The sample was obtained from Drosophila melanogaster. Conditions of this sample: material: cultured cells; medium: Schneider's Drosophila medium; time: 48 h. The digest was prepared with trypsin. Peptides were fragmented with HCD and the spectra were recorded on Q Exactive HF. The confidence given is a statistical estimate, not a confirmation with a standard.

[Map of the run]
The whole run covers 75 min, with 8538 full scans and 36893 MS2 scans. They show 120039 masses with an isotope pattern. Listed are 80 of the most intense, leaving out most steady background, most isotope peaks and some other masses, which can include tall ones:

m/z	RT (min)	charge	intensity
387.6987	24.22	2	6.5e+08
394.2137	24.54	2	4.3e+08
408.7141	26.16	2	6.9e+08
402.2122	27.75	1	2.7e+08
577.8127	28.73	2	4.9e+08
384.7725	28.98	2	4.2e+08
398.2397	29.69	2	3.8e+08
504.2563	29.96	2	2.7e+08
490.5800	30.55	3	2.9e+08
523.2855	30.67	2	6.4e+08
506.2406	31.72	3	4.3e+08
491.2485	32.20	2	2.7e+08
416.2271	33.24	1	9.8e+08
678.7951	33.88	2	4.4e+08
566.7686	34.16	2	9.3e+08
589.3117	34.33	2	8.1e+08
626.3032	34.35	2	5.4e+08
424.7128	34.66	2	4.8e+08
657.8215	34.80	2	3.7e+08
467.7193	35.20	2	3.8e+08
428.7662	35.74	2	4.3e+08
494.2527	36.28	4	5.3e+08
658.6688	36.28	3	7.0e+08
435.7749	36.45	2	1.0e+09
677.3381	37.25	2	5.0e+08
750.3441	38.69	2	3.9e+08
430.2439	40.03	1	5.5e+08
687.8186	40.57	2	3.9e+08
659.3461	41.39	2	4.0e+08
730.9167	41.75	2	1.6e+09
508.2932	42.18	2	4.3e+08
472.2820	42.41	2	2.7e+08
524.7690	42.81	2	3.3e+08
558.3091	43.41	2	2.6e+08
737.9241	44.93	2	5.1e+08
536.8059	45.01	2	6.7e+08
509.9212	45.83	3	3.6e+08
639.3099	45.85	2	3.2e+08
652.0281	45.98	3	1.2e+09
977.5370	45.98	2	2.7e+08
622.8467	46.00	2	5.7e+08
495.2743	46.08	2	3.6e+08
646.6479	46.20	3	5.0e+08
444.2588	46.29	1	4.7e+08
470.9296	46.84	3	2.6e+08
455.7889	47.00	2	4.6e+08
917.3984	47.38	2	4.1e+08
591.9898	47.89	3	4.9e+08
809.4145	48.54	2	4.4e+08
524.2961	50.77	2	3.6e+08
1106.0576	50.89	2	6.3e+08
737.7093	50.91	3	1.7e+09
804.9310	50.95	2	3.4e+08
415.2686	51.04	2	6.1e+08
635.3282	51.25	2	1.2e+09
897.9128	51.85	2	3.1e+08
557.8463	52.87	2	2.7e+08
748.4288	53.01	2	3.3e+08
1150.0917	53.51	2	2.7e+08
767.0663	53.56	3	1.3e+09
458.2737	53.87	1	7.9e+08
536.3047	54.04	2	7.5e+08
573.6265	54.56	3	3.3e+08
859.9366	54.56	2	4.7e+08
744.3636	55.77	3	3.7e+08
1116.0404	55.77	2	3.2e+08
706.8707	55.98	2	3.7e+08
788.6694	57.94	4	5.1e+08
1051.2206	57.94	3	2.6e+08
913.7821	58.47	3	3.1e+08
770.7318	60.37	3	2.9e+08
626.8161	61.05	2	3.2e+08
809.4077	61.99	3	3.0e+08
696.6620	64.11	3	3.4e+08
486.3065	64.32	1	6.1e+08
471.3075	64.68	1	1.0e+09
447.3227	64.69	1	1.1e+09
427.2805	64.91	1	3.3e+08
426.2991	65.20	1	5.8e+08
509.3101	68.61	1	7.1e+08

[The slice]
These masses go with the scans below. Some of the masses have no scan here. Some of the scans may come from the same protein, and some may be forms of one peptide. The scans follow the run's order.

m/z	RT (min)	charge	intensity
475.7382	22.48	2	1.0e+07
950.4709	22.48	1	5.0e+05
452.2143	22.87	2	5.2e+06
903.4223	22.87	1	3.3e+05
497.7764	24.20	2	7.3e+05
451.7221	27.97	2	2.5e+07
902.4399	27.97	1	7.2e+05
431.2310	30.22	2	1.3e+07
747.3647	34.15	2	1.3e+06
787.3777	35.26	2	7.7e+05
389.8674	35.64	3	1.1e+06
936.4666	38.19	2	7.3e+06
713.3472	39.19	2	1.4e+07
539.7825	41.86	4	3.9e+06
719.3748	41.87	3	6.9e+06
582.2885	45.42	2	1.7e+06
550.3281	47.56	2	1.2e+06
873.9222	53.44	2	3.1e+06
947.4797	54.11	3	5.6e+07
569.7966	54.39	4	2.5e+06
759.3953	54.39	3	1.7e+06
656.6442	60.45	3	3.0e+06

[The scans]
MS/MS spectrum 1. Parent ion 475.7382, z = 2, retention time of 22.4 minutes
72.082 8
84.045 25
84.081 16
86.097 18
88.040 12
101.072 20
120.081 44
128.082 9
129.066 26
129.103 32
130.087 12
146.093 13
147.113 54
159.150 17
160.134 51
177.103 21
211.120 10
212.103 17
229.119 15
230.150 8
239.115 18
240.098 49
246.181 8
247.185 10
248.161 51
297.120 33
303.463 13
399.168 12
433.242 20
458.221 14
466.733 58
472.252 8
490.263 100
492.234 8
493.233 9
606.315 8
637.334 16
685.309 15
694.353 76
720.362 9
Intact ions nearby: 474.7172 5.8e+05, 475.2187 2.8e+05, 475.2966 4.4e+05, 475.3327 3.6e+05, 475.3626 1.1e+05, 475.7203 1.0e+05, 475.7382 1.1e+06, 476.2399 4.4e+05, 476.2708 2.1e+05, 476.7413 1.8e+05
Proposed sequence: QQGFGGQTK
Match confidence: confident
From: IP15820p (Q29QX9)
Assignments: {"y1 +K": 147.113, "y2 +T": 248.161, "y4 +GQ": 433.242, "y5 +G": 490.263, "y6 +F": 637.334, "y7 +G": 694.353, "y1-H2O": 129.103, "y1-NH3": 130.087, "y2-H2O": 230.150, "y5-H2O": 472.252, "b2-H2O": 239.115, "b2-NH3": 240.098, "b3-NH3": 297.120, "b7-H2O": 685.309, "a1": 101.072, "prec-H2O^2": 466.733, "imm(Q-NH3)": 84.045, "imm(K-NH3)": 84.081, "imm(F)": 120.081}

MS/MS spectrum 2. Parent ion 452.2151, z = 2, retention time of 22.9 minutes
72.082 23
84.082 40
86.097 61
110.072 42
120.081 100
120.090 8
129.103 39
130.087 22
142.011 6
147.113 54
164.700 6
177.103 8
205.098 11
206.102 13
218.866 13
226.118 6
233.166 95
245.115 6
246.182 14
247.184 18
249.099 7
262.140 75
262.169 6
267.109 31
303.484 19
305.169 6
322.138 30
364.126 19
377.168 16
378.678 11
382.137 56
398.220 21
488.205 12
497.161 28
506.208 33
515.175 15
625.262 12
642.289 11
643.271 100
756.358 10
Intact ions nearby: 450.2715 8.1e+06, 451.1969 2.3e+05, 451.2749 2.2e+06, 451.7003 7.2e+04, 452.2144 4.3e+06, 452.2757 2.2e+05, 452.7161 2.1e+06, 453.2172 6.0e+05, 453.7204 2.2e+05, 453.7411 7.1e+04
Proposed sequence: FIHEDDK
Match confidence: confident
From: Histidine triad nucleotide binding protein 1, isoform A (HINT1, Q8STA5)
Assignments: {"y1 +K": 147.113, "y2 +D": 262.140, "y3 +D": 377.168, "y4 +E": 506.208, "y5 +H": 643.271, "y5^2": 322.138, "y6 +I": 756.358, "y6^2": 378.678, "b3 +FIH": 398.220, "b5 +ED": 642.289, "y1-H2O": 129.103, "y1-NH3": 130.087, "y2-NH3": 245.115, "y4-H2O": 488.205, "y5-H2O": 625.262, "a2": 233.166, "int. HE-H2O": 249.099, "int. HE": 267.109, "int. HED-H2O": 364.126, "int. HED": 382.137, "int. HEDD": 497.161, "imm(K-NH3)": 84.082, "imm(L/I)": 86.097, "imm(H)": 110.072, "imm(F)": 120.081}

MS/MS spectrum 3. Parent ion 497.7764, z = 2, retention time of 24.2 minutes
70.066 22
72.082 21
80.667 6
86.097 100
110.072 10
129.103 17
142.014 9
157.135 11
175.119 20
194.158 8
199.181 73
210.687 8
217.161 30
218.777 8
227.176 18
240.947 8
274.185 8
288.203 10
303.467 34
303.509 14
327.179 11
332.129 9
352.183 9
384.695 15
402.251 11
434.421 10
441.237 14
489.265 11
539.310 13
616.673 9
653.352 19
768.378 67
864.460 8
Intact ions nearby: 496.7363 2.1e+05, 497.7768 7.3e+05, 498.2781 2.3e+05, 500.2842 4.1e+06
Proposed sequence: LIDNHQVR
Match confidence: confident
From: GH22341p (Dmel\CG13603, Q9VCF1)
Assignments: {"y1 +R": 175.119, "y2 +V": 274.185, "y3 +Q": 402.251, "y4 +H": 539.310, "y5 +N": 653.352, "y5^2": 327.179, "y6 +D": 768.378, "y6^2": 384.695, "y7^2 +I": 441.237, "b2 +LI": 227.176, "b6-H2O^2": 352.183, "a2": 199.181, "prec-NH3^2": 489.265, "imm(V)": 72.082, "imm(L/I)": 86.097, "imm(H)": 110.072}

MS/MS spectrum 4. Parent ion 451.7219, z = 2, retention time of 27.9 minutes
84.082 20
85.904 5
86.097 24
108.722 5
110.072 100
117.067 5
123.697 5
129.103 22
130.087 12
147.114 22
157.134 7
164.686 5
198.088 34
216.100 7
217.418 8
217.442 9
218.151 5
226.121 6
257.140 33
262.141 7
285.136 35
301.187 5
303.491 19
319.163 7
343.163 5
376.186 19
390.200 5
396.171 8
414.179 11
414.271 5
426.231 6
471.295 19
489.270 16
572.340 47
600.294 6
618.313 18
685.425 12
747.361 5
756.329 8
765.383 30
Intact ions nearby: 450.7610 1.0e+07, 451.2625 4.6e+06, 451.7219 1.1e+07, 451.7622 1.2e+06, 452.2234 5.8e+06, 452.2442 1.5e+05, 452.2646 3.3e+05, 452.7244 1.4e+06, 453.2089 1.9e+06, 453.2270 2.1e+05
Proposed sequence: HFELGGDK
Match confidence: confident
From: IP15820p (Q29QX9)
Assignments: {"y1 +K": 147.114, "y2 +D": 262.141, "y3 +G": 319.163, "y4 +G": 376.186, "y5 +L": 489.270, "y6 +E": 618.313, "y7 +F": 765.383, "b2 +HF": 285.136, "b3 +E": 414.179, "b7": 756.329, "y1-H2O": 129.103, "y1-NH3": 130.087, "b3-H2O": 396.171, "a2": 257.140, "int. LGGD": 343.163, "imm(K-NH3)": 84.082, "imm(L/I)": 86.097, "imm(H)": 110.072}
Apparently also in the isolation window: GSAITGPVAK, charge 2, m/z 450.76; its peaks: b3 216.100, y2 218.151, y4 414.271, y5 471.295, y6 572.340, y7 685.425

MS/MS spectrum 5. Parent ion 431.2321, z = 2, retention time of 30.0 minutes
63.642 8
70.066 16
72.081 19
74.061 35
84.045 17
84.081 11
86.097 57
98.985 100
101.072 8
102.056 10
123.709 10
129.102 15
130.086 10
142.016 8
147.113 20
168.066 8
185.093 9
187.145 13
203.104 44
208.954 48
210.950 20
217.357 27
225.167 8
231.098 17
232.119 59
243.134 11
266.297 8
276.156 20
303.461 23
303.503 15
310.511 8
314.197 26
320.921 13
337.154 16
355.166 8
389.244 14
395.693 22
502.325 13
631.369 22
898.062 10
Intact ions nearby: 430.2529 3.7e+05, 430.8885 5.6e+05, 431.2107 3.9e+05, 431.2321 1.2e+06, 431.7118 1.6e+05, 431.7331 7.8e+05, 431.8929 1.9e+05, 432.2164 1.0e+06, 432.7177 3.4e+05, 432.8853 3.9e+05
Proposed sequence: TEELLEK
Match confidence: confident
From: Coatomer subunit epsilon (epsilonCOP, Q9Y0Y5)
Assignments: {"y1 +K": 147.113, "y2 +E": 276.156, "y3 +L": 389.244, "y4 +L": 502.325, "y5 +E": 631.369, "b2 +TE": 231.098, "y1-H2O": 129.102, "y1-NH3": 130.086, "a1": 74.061, "a2": 203.104, "imm(E-H2O)": 84.045, "imm(K-NH3)": 84.081, "imm(L/I)": 86.097, "imm(E)": 102.056}

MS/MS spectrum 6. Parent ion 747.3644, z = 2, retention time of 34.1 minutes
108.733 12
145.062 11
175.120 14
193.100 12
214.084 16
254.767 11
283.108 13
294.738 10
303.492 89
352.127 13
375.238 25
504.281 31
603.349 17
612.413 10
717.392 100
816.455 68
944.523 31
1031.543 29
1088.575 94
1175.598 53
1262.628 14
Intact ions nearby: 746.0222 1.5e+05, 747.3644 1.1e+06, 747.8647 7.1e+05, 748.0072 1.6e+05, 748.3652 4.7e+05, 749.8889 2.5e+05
Proposed sequence: GSSSSGSQVNVESLR
Match confidence: confident
From: E3 ubiquitin-protein ligase Iruka (Iru, Q9VHI7)
Assignments: {"y1 +R": 175.120, "y3 +SL": 375.238, "y4 +E": 504.281, "y5 +V": 603.349, "y6 +N": 717.392, "y7 +V": 816.455, "y8 +Q": 944.523, "y9 +S": 1031.543, "y10 +G": 1088.575, "y11 +S": 1175.598, "y12 +S": 1262.628, "b2 +GS": 145.062, "b3-H2O": 214.084}

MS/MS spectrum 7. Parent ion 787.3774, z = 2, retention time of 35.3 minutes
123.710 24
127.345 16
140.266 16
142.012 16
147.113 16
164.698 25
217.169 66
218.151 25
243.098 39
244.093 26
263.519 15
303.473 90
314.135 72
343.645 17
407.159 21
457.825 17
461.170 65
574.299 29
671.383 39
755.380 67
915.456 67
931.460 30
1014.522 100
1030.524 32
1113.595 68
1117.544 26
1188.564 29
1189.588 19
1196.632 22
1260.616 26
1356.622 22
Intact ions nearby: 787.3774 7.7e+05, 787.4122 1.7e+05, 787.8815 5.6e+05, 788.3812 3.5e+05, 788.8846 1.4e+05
Proposed sequence: [Acetyl]-AEAM[Oxidation]VVEDRPAEAK
Match confidence: confident
From: E3 ubiquitin-protein ligase Iruka (Iru, Q9VHI7)
Assignments: {"y1 +K": 147.113, "y2 +A": 218.151, "y6": 671.383, "y8 +ED": 915.456, "y9 +V": 1014.522, "y10 +V": 1113.595, "y11 +M[Oxidation]": 1260.616, "b2 +[Acetyl]-AE": 243.098, "b3 +A": 314.135, "b4 +M[Oxidation]": 461.170, "b12": 1356.622, "y11-CH4SO": 1196.632, "prec-CH4SO^2": 755.380}

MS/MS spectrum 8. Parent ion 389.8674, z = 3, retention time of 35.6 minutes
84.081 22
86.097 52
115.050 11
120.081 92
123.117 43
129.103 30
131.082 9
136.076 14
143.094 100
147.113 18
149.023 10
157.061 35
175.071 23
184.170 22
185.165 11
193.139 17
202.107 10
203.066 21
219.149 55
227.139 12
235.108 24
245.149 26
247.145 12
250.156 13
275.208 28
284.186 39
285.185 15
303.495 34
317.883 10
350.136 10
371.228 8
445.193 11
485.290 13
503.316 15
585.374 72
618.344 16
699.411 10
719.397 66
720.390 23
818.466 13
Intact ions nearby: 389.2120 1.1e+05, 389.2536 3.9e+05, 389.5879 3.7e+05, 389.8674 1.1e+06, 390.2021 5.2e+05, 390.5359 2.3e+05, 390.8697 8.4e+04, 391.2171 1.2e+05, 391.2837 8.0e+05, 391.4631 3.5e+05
Proposed sequence: SDFVTDLDKK
Match confidence: confident
From: Coatomer subunit epsilon (epsilonCOP, Q9Y0Y5)
Assignments: {"y1 +K": 147.113, "y2 +K": 275.208, "y4 +LD": 503.316, "y5 +D": 618.344, "y6 +T": 719.397, "y7 +V": 818.466, "b2 +SD": 203.066, "b3 +F": 350.136, "y1-H2O": 129.103, "a2": 175.071, "int. TDLD": 445.193, "imm(K-NH3)": 84.081, "imm(L/I)": 86.097, "imm(F)": 120.081}

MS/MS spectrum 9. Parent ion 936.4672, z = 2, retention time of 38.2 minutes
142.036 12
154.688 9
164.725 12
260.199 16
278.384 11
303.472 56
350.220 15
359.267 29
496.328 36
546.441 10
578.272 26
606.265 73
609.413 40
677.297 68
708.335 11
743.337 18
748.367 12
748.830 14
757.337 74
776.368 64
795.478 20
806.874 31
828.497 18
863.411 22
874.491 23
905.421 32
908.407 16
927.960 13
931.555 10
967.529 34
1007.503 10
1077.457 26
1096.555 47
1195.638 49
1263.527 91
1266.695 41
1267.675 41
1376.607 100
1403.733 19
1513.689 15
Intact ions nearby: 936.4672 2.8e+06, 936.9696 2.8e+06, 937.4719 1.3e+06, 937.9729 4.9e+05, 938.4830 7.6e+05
Proposed sequence: unknown

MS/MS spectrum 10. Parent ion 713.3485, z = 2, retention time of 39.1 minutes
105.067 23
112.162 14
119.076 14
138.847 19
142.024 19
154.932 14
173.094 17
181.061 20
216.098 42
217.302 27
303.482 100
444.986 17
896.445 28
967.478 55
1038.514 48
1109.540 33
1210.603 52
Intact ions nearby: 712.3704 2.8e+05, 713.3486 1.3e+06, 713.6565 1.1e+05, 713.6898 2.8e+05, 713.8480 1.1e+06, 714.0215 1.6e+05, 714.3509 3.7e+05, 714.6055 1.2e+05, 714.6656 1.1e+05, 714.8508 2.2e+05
Proposed sequence: SQTAAASEDTIFGK
Match confidence: fairly confident
From: Histidine triad nucleotide binding protein 1, isoform A (HINT1, Q8STA5)
Assignments: {"y8": 896.445, "y9 +A": 967.478, "y10 +A": 1038.514, "y11 +A": 1109.540, "y12 +T": 1210.603, "b2 +SQ": 216.098, "int. TA": 173.094}

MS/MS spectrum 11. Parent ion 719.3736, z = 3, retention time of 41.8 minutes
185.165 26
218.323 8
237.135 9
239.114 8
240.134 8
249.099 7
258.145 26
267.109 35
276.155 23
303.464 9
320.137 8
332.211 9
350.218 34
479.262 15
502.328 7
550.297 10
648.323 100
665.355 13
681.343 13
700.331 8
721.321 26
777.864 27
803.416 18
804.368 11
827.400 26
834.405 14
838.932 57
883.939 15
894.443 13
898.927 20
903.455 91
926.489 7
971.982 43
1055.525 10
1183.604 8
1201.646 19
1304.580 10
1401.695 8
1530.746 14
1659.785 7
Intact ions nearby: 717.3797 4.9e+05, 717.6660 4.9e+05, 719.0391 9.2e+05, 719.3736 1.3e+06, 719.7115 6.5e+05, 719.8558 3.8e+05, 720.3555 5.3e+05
Proposed sequence: LVHEAFEQPSRTEELLEK as its M+1 isotope
Match confidence: confident
From: Coatomer subunit epsilon (epsilonCOP, Q9Y0Y5)
Assignments: {"y2 +EK": 276.155, "y4 +LL": 502.328, "y10": 1201.646, "y11^2 +Q": 665.355, "y13^2 +FE": 803.416, "y14^2 +A": 838.932, "y15^2 +E": 903.455, "y16^2 +H": 971.982, "y16^3": 648.323, "y17^3 +V": 681.343, "b3 +LVH": 350.218, "b4 +E": 479.262, "b4^2": 240.134, "b5 +A": 550.297, "b14^2": 827.400, "b15^2 +L": 883.939, "y2-H2O": 258.145, "y15-H2O^2": 894.443, "b3-H2O": 332.211, "a2": 185.165, "int. VH": 237.135, "int. HE-CO": 239.114, "int. HE-H2O": 249.099, "int. HE": 267.109, "int. PSRTEE": 700.331}

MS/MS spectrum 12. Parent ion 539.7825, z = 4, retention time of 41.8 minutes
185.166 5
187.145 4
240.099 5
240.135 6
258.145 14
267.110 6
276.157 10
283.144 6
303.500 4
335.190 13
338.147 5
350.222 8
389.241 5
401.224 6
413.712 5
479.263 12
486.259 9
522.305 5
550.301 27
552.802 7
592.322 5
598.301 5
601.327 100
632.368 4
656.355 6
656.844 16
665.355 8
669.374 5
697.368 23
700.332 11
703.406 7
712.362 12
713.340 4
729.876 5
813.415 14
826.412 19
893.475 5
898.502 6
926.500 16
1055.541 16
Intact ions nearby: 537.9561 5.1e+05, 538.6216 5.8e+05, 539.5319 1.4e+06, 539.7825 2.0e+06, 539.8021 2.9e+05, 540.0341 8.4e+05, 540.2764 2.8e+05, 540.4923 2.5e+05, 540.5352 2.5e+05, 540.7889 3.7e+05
Proposed sequence: LVHEAFEQPSRTEELLEK as its M+1 isotope
Match confidence: confident
From: Coatomer subunit epsilon (epsilonCOP, Q9Y0Y5)
Assignments: {"y2 +EK": 276.157, "y3 +L": 389.241, "y9^2": 552.802, "y10^2 +P": 601.327, "y10^3": 401.224, "y11^2 +Q": 665.355, "y12^2 +E": 729.876, "b3 +LVH": 350.222, "b4 +E": 479.263, "b4^2": 240.135, "b5 +A": 550.301, "b6 +F": 697.368, "b7 +E": 826.412, "b7^2": 413.712, "y2-H2O": 258.145, "y10-H2O^2": 592.322, "y11-H2O^2": 656.355, "y11-NH3^2": 656.844, "a2": 185.166, "a5": 522.305, "a6": 669.374, "int. HE": 267.110, "int. HEA": 338.147, "int. PSRTEE": 700.332}

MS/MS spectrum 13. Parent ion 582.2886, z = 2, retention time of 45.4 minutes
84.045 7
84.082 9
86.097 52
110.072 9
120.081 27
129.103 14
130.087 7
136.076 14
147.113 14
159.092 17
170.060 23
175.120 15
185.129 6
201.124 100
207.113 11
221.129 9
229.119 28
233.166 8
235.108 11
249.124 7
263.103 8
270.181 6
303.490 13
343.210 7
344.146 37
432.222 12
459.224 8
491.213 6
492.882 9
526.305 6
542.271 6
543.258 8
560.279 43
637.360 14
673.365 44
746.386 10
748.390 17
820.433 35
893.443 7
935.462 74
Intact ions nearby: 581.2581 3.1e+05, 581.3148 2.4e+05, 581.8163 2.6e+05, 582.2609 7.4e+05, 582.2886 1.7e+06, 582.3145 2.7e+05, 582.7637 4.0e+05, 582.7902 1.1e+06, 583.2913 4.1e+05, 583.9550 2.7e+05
Proposed sequence: DIDFIQQER
Match confidence: confident
From: Conserved oligomeric Golgi complex subunit 5 (fws, Q9VJD3)
Assignments: {"y1 +R": 175.120, "y3 +QE": 432.222, "y4 +Q": 560.279, "y5 +I": 673.365, "y6 +F": 820.433, "y7 +D": 935.462, "b2 +DI": 229.119, "b3 +D": 344.146, "b4 +F": 491.213, "y4-H2O": 542.271, "y4-NH3": 543.258, "y7-H2O^2": 459.224, "a2": 201.124, "int. DF-CO": 235.108, "int. DF": 263.103, "imm(E-H2O)": 84.045, "imm(L/I)": 86.097, "imm(F)": 120.081}

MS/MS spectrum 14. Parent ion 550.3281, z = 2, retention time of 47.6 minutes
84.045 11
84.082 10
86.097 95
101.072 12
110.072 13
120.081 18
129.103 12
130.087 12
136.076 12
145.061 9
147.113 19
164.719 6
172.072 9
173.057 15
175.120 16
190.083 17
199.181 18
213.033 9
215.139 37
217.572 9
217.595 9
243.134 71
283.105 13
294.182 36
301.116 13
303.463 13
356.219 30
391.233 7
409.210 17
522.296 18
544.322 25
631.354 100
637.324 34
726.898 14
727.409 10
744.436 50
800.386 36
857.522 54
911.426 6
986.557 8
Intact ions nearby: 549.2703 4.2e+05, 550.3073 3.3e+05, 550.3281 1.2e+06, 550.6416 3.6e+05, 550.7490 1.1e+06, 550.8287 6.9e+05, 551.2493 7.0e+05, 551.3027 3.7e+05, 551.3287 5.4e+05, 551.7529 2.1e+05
Proposed sequence: LELISGALQR
Match confidence: confident
From: Conserved oligomeric Golgi complex subunit 5 (fws, Q9VJD3)
Assignments: {"y1 +R": 175.120, "y5": 544.322, "y6 +S": 631.354, "y7 +I": 744.436, "y8 +L": 857.522, "y9 +E": 986.557, "b2 +LE": 243.134, "b3 +L": 356.219, "y7-NH3": 727.409, "a2": 215.139, "int. SG": 145.061, "imm(E-H2O)": 84.045, "imm(L/I)": 86.097, "imm(Q)": 101.072}
Apparently also in the isolation window: DGQYDLDFK, charge 2, m/z 550.75; its peaks: y1 147.113, b2 173.057, y2 294.182, b3 301.116, y3 409.210, y4 522.296, y5 637.324, y6 800.386

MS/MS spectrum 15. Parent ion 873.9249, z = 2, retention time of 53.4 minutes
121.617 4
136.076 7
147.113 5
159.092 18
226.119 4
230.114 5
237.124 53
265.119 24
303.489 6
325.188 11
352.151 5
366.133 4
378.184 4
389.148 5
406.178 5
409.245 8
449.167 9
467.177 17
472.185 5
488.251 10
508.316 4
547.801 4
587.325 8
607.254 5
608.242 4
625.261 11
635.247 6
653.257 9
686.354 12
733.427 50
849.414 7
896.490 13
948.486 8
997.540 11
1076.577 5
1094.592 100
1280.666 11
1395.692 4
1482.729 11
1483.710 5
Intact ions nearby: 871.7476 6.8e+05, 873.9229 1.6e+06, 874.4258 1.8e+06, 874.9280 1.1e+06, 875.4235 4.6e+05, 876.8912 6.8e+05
Proposed sequence: TYSDWPTYPQVYVK
Match confidence: confident
From: LD40224p (Grx3, Q9VJZ6)
Assignments: {"y1 +K": 147.113, "y3 +YV": 409.245, "y4 +V": 508.316, "y6 +PQ": 733.427, "y7 +Y": 896.490, "y8 +T": 997.540, "y9 +P": 1094.592, "y9^2": 547.801, "y10 +W": 1280.666, "y11 +D": 1395.692, "y12 +S": 1482.729, "b2 +TY": 265.119, "b3 +S": 352.151, "b4 +D": 467.177, "b5 +W": 653.257, "y9-H2O": 1076.577, "b4-H2O": 449.167, "b5-H2O": 635.247, "a2": 237.124, "a5": 625.261, "int. PQ": 226.119, "int. PQV": 325.188, "int. YSD": 366.133, "int. SDW": 389.148, "int. YPQV": 488.251, "int. PTYPQV": 686.354, "imm(Y)": 136.076, "imm(W)": 159.092}

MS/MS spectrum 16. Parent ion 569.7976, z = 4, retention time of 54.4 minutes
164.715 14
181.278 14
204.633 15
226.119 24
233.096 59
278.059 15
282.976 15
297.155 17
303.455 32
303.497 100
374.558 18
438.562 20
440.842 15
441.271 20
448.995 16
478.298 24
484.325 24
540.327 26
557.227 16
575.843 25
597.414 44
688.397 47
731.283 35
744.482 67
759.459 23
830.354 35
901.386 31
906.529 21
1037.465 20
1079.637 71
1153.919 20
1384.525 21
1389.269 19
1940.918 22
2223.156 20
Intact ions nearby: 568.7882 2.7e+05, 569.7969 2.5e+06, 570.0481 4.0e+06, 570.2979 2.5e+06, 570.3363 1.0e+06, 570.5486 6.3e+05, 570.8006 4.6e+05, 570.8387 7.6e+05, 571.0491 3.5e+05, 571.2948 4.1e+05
Proposed sequence: C[+58.0055]VAFHDVAPQAPTHFLVIPR
Match confidence: fairly confident
From: Histidine triad nucleotide binding protein 1, isoform A (HINT1, Q8STA5)
Assignments: {"y4": 484.325, "y5 +L": 597.414, "y6 +F": 744.482, "y7^2 +H": 441.271, "y9 +PT": 1079.637, "y9^2": 540.327, "y10^2 +A": 575.843, "y12^2 +PQ": 688.397, "b6": 731.283, "b7 +V": 830.354, "b8 +A": 901.386, "a2": 233.096, "int. PQ": 226.119, "int. APQ": 297.155}

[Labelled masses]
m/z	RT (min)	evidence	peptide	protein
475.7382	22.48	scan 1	QQGFGGQTK	IP15820p (Q29QX9)
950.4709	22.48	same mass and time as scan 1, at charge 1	QQGFGGQTK	IP15820p (Q29QX9)
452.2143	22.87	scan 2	FIHEDDK	HINT1
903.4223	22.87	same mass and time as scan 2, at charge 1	FIHEDDK	HINT1
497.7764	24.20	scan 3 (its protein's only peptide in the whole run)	LIDNHQVR	GH22341p (Q9VCF1) (rests on one peptide)
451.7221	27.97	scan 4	HFELGGDK	IP15820p (Q29QX9)
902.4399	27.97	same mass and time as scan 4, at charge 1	HFELGGDK	IP15820p (Q29QX9)
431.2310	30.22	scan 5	TEELLEK	epsilonCOP
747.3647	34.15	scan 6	GSSSSGSQVNVESLR	Iru
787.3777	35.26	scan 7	[Acetyl]-AEAM[Oxidation]VVEDRPAEAK	Iru
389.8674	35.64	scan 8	SDFVTDLDKK	epsilonCOP
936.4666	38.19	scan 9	not assigned	-
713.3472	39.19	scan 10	SQTAAASEDTIFGK	HINT1
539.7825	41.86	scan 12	LVHEAFEQPSRTEELLEK as its M+1 isotope	epsilonCOP
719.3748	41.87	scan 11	LVHEAFEQPSRTEELLEK as its M+1 isotope	epsilonCOP
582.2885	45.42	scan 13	DIDFIQQER	fws
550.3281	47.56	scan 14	LELISGALQR	fws
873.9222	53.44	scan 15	TYSDWPTYPQVYVK	Grx3
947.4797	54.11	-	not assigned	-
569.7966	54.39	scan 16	C[+58.0055]VAFHDVAPQAPTHFLVIPR	HINT1
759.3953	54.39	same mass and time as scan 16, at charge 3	C[+58.0055]VAFHDVAPQAPTHFLVIPR	HINT1
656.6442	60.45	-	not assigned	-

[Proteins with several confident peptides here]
- Scans 1 and 4: 2 peptides of IP15820p (Q29QX9). These scans cover residues 62-70 and 105-112 of its 121 residues.
- Scans 2, 10 and 16: 3 peptides of Histidine triad nucleotide binding protein 1, isoform A (HINT1, Q8STA5). These scans cover residues 32-45 and 55-81 of its 150 residues.
- Scans 5, 8, 11 and 12: 3 peptides of Coatomer subunit epsilon (epsilonCOP, Q9Y0Y5). These scans cover residues 78-95 and 275-284 of its 306 residues.
- Scans 6 and 7: 2 peptides of E3 ubiquitin-protein ligase Iruka (Iru, Q9VHI7). These scans cover residues 2-15 and 83-97 of its 380 residues.
- Scans 13 and 14: 2 peptides of Conserved oligomeric Golgi complex subunit 5 (fws, Q9VJD3). These scans cover residues 159-167 and 710-719 of its 751 residues.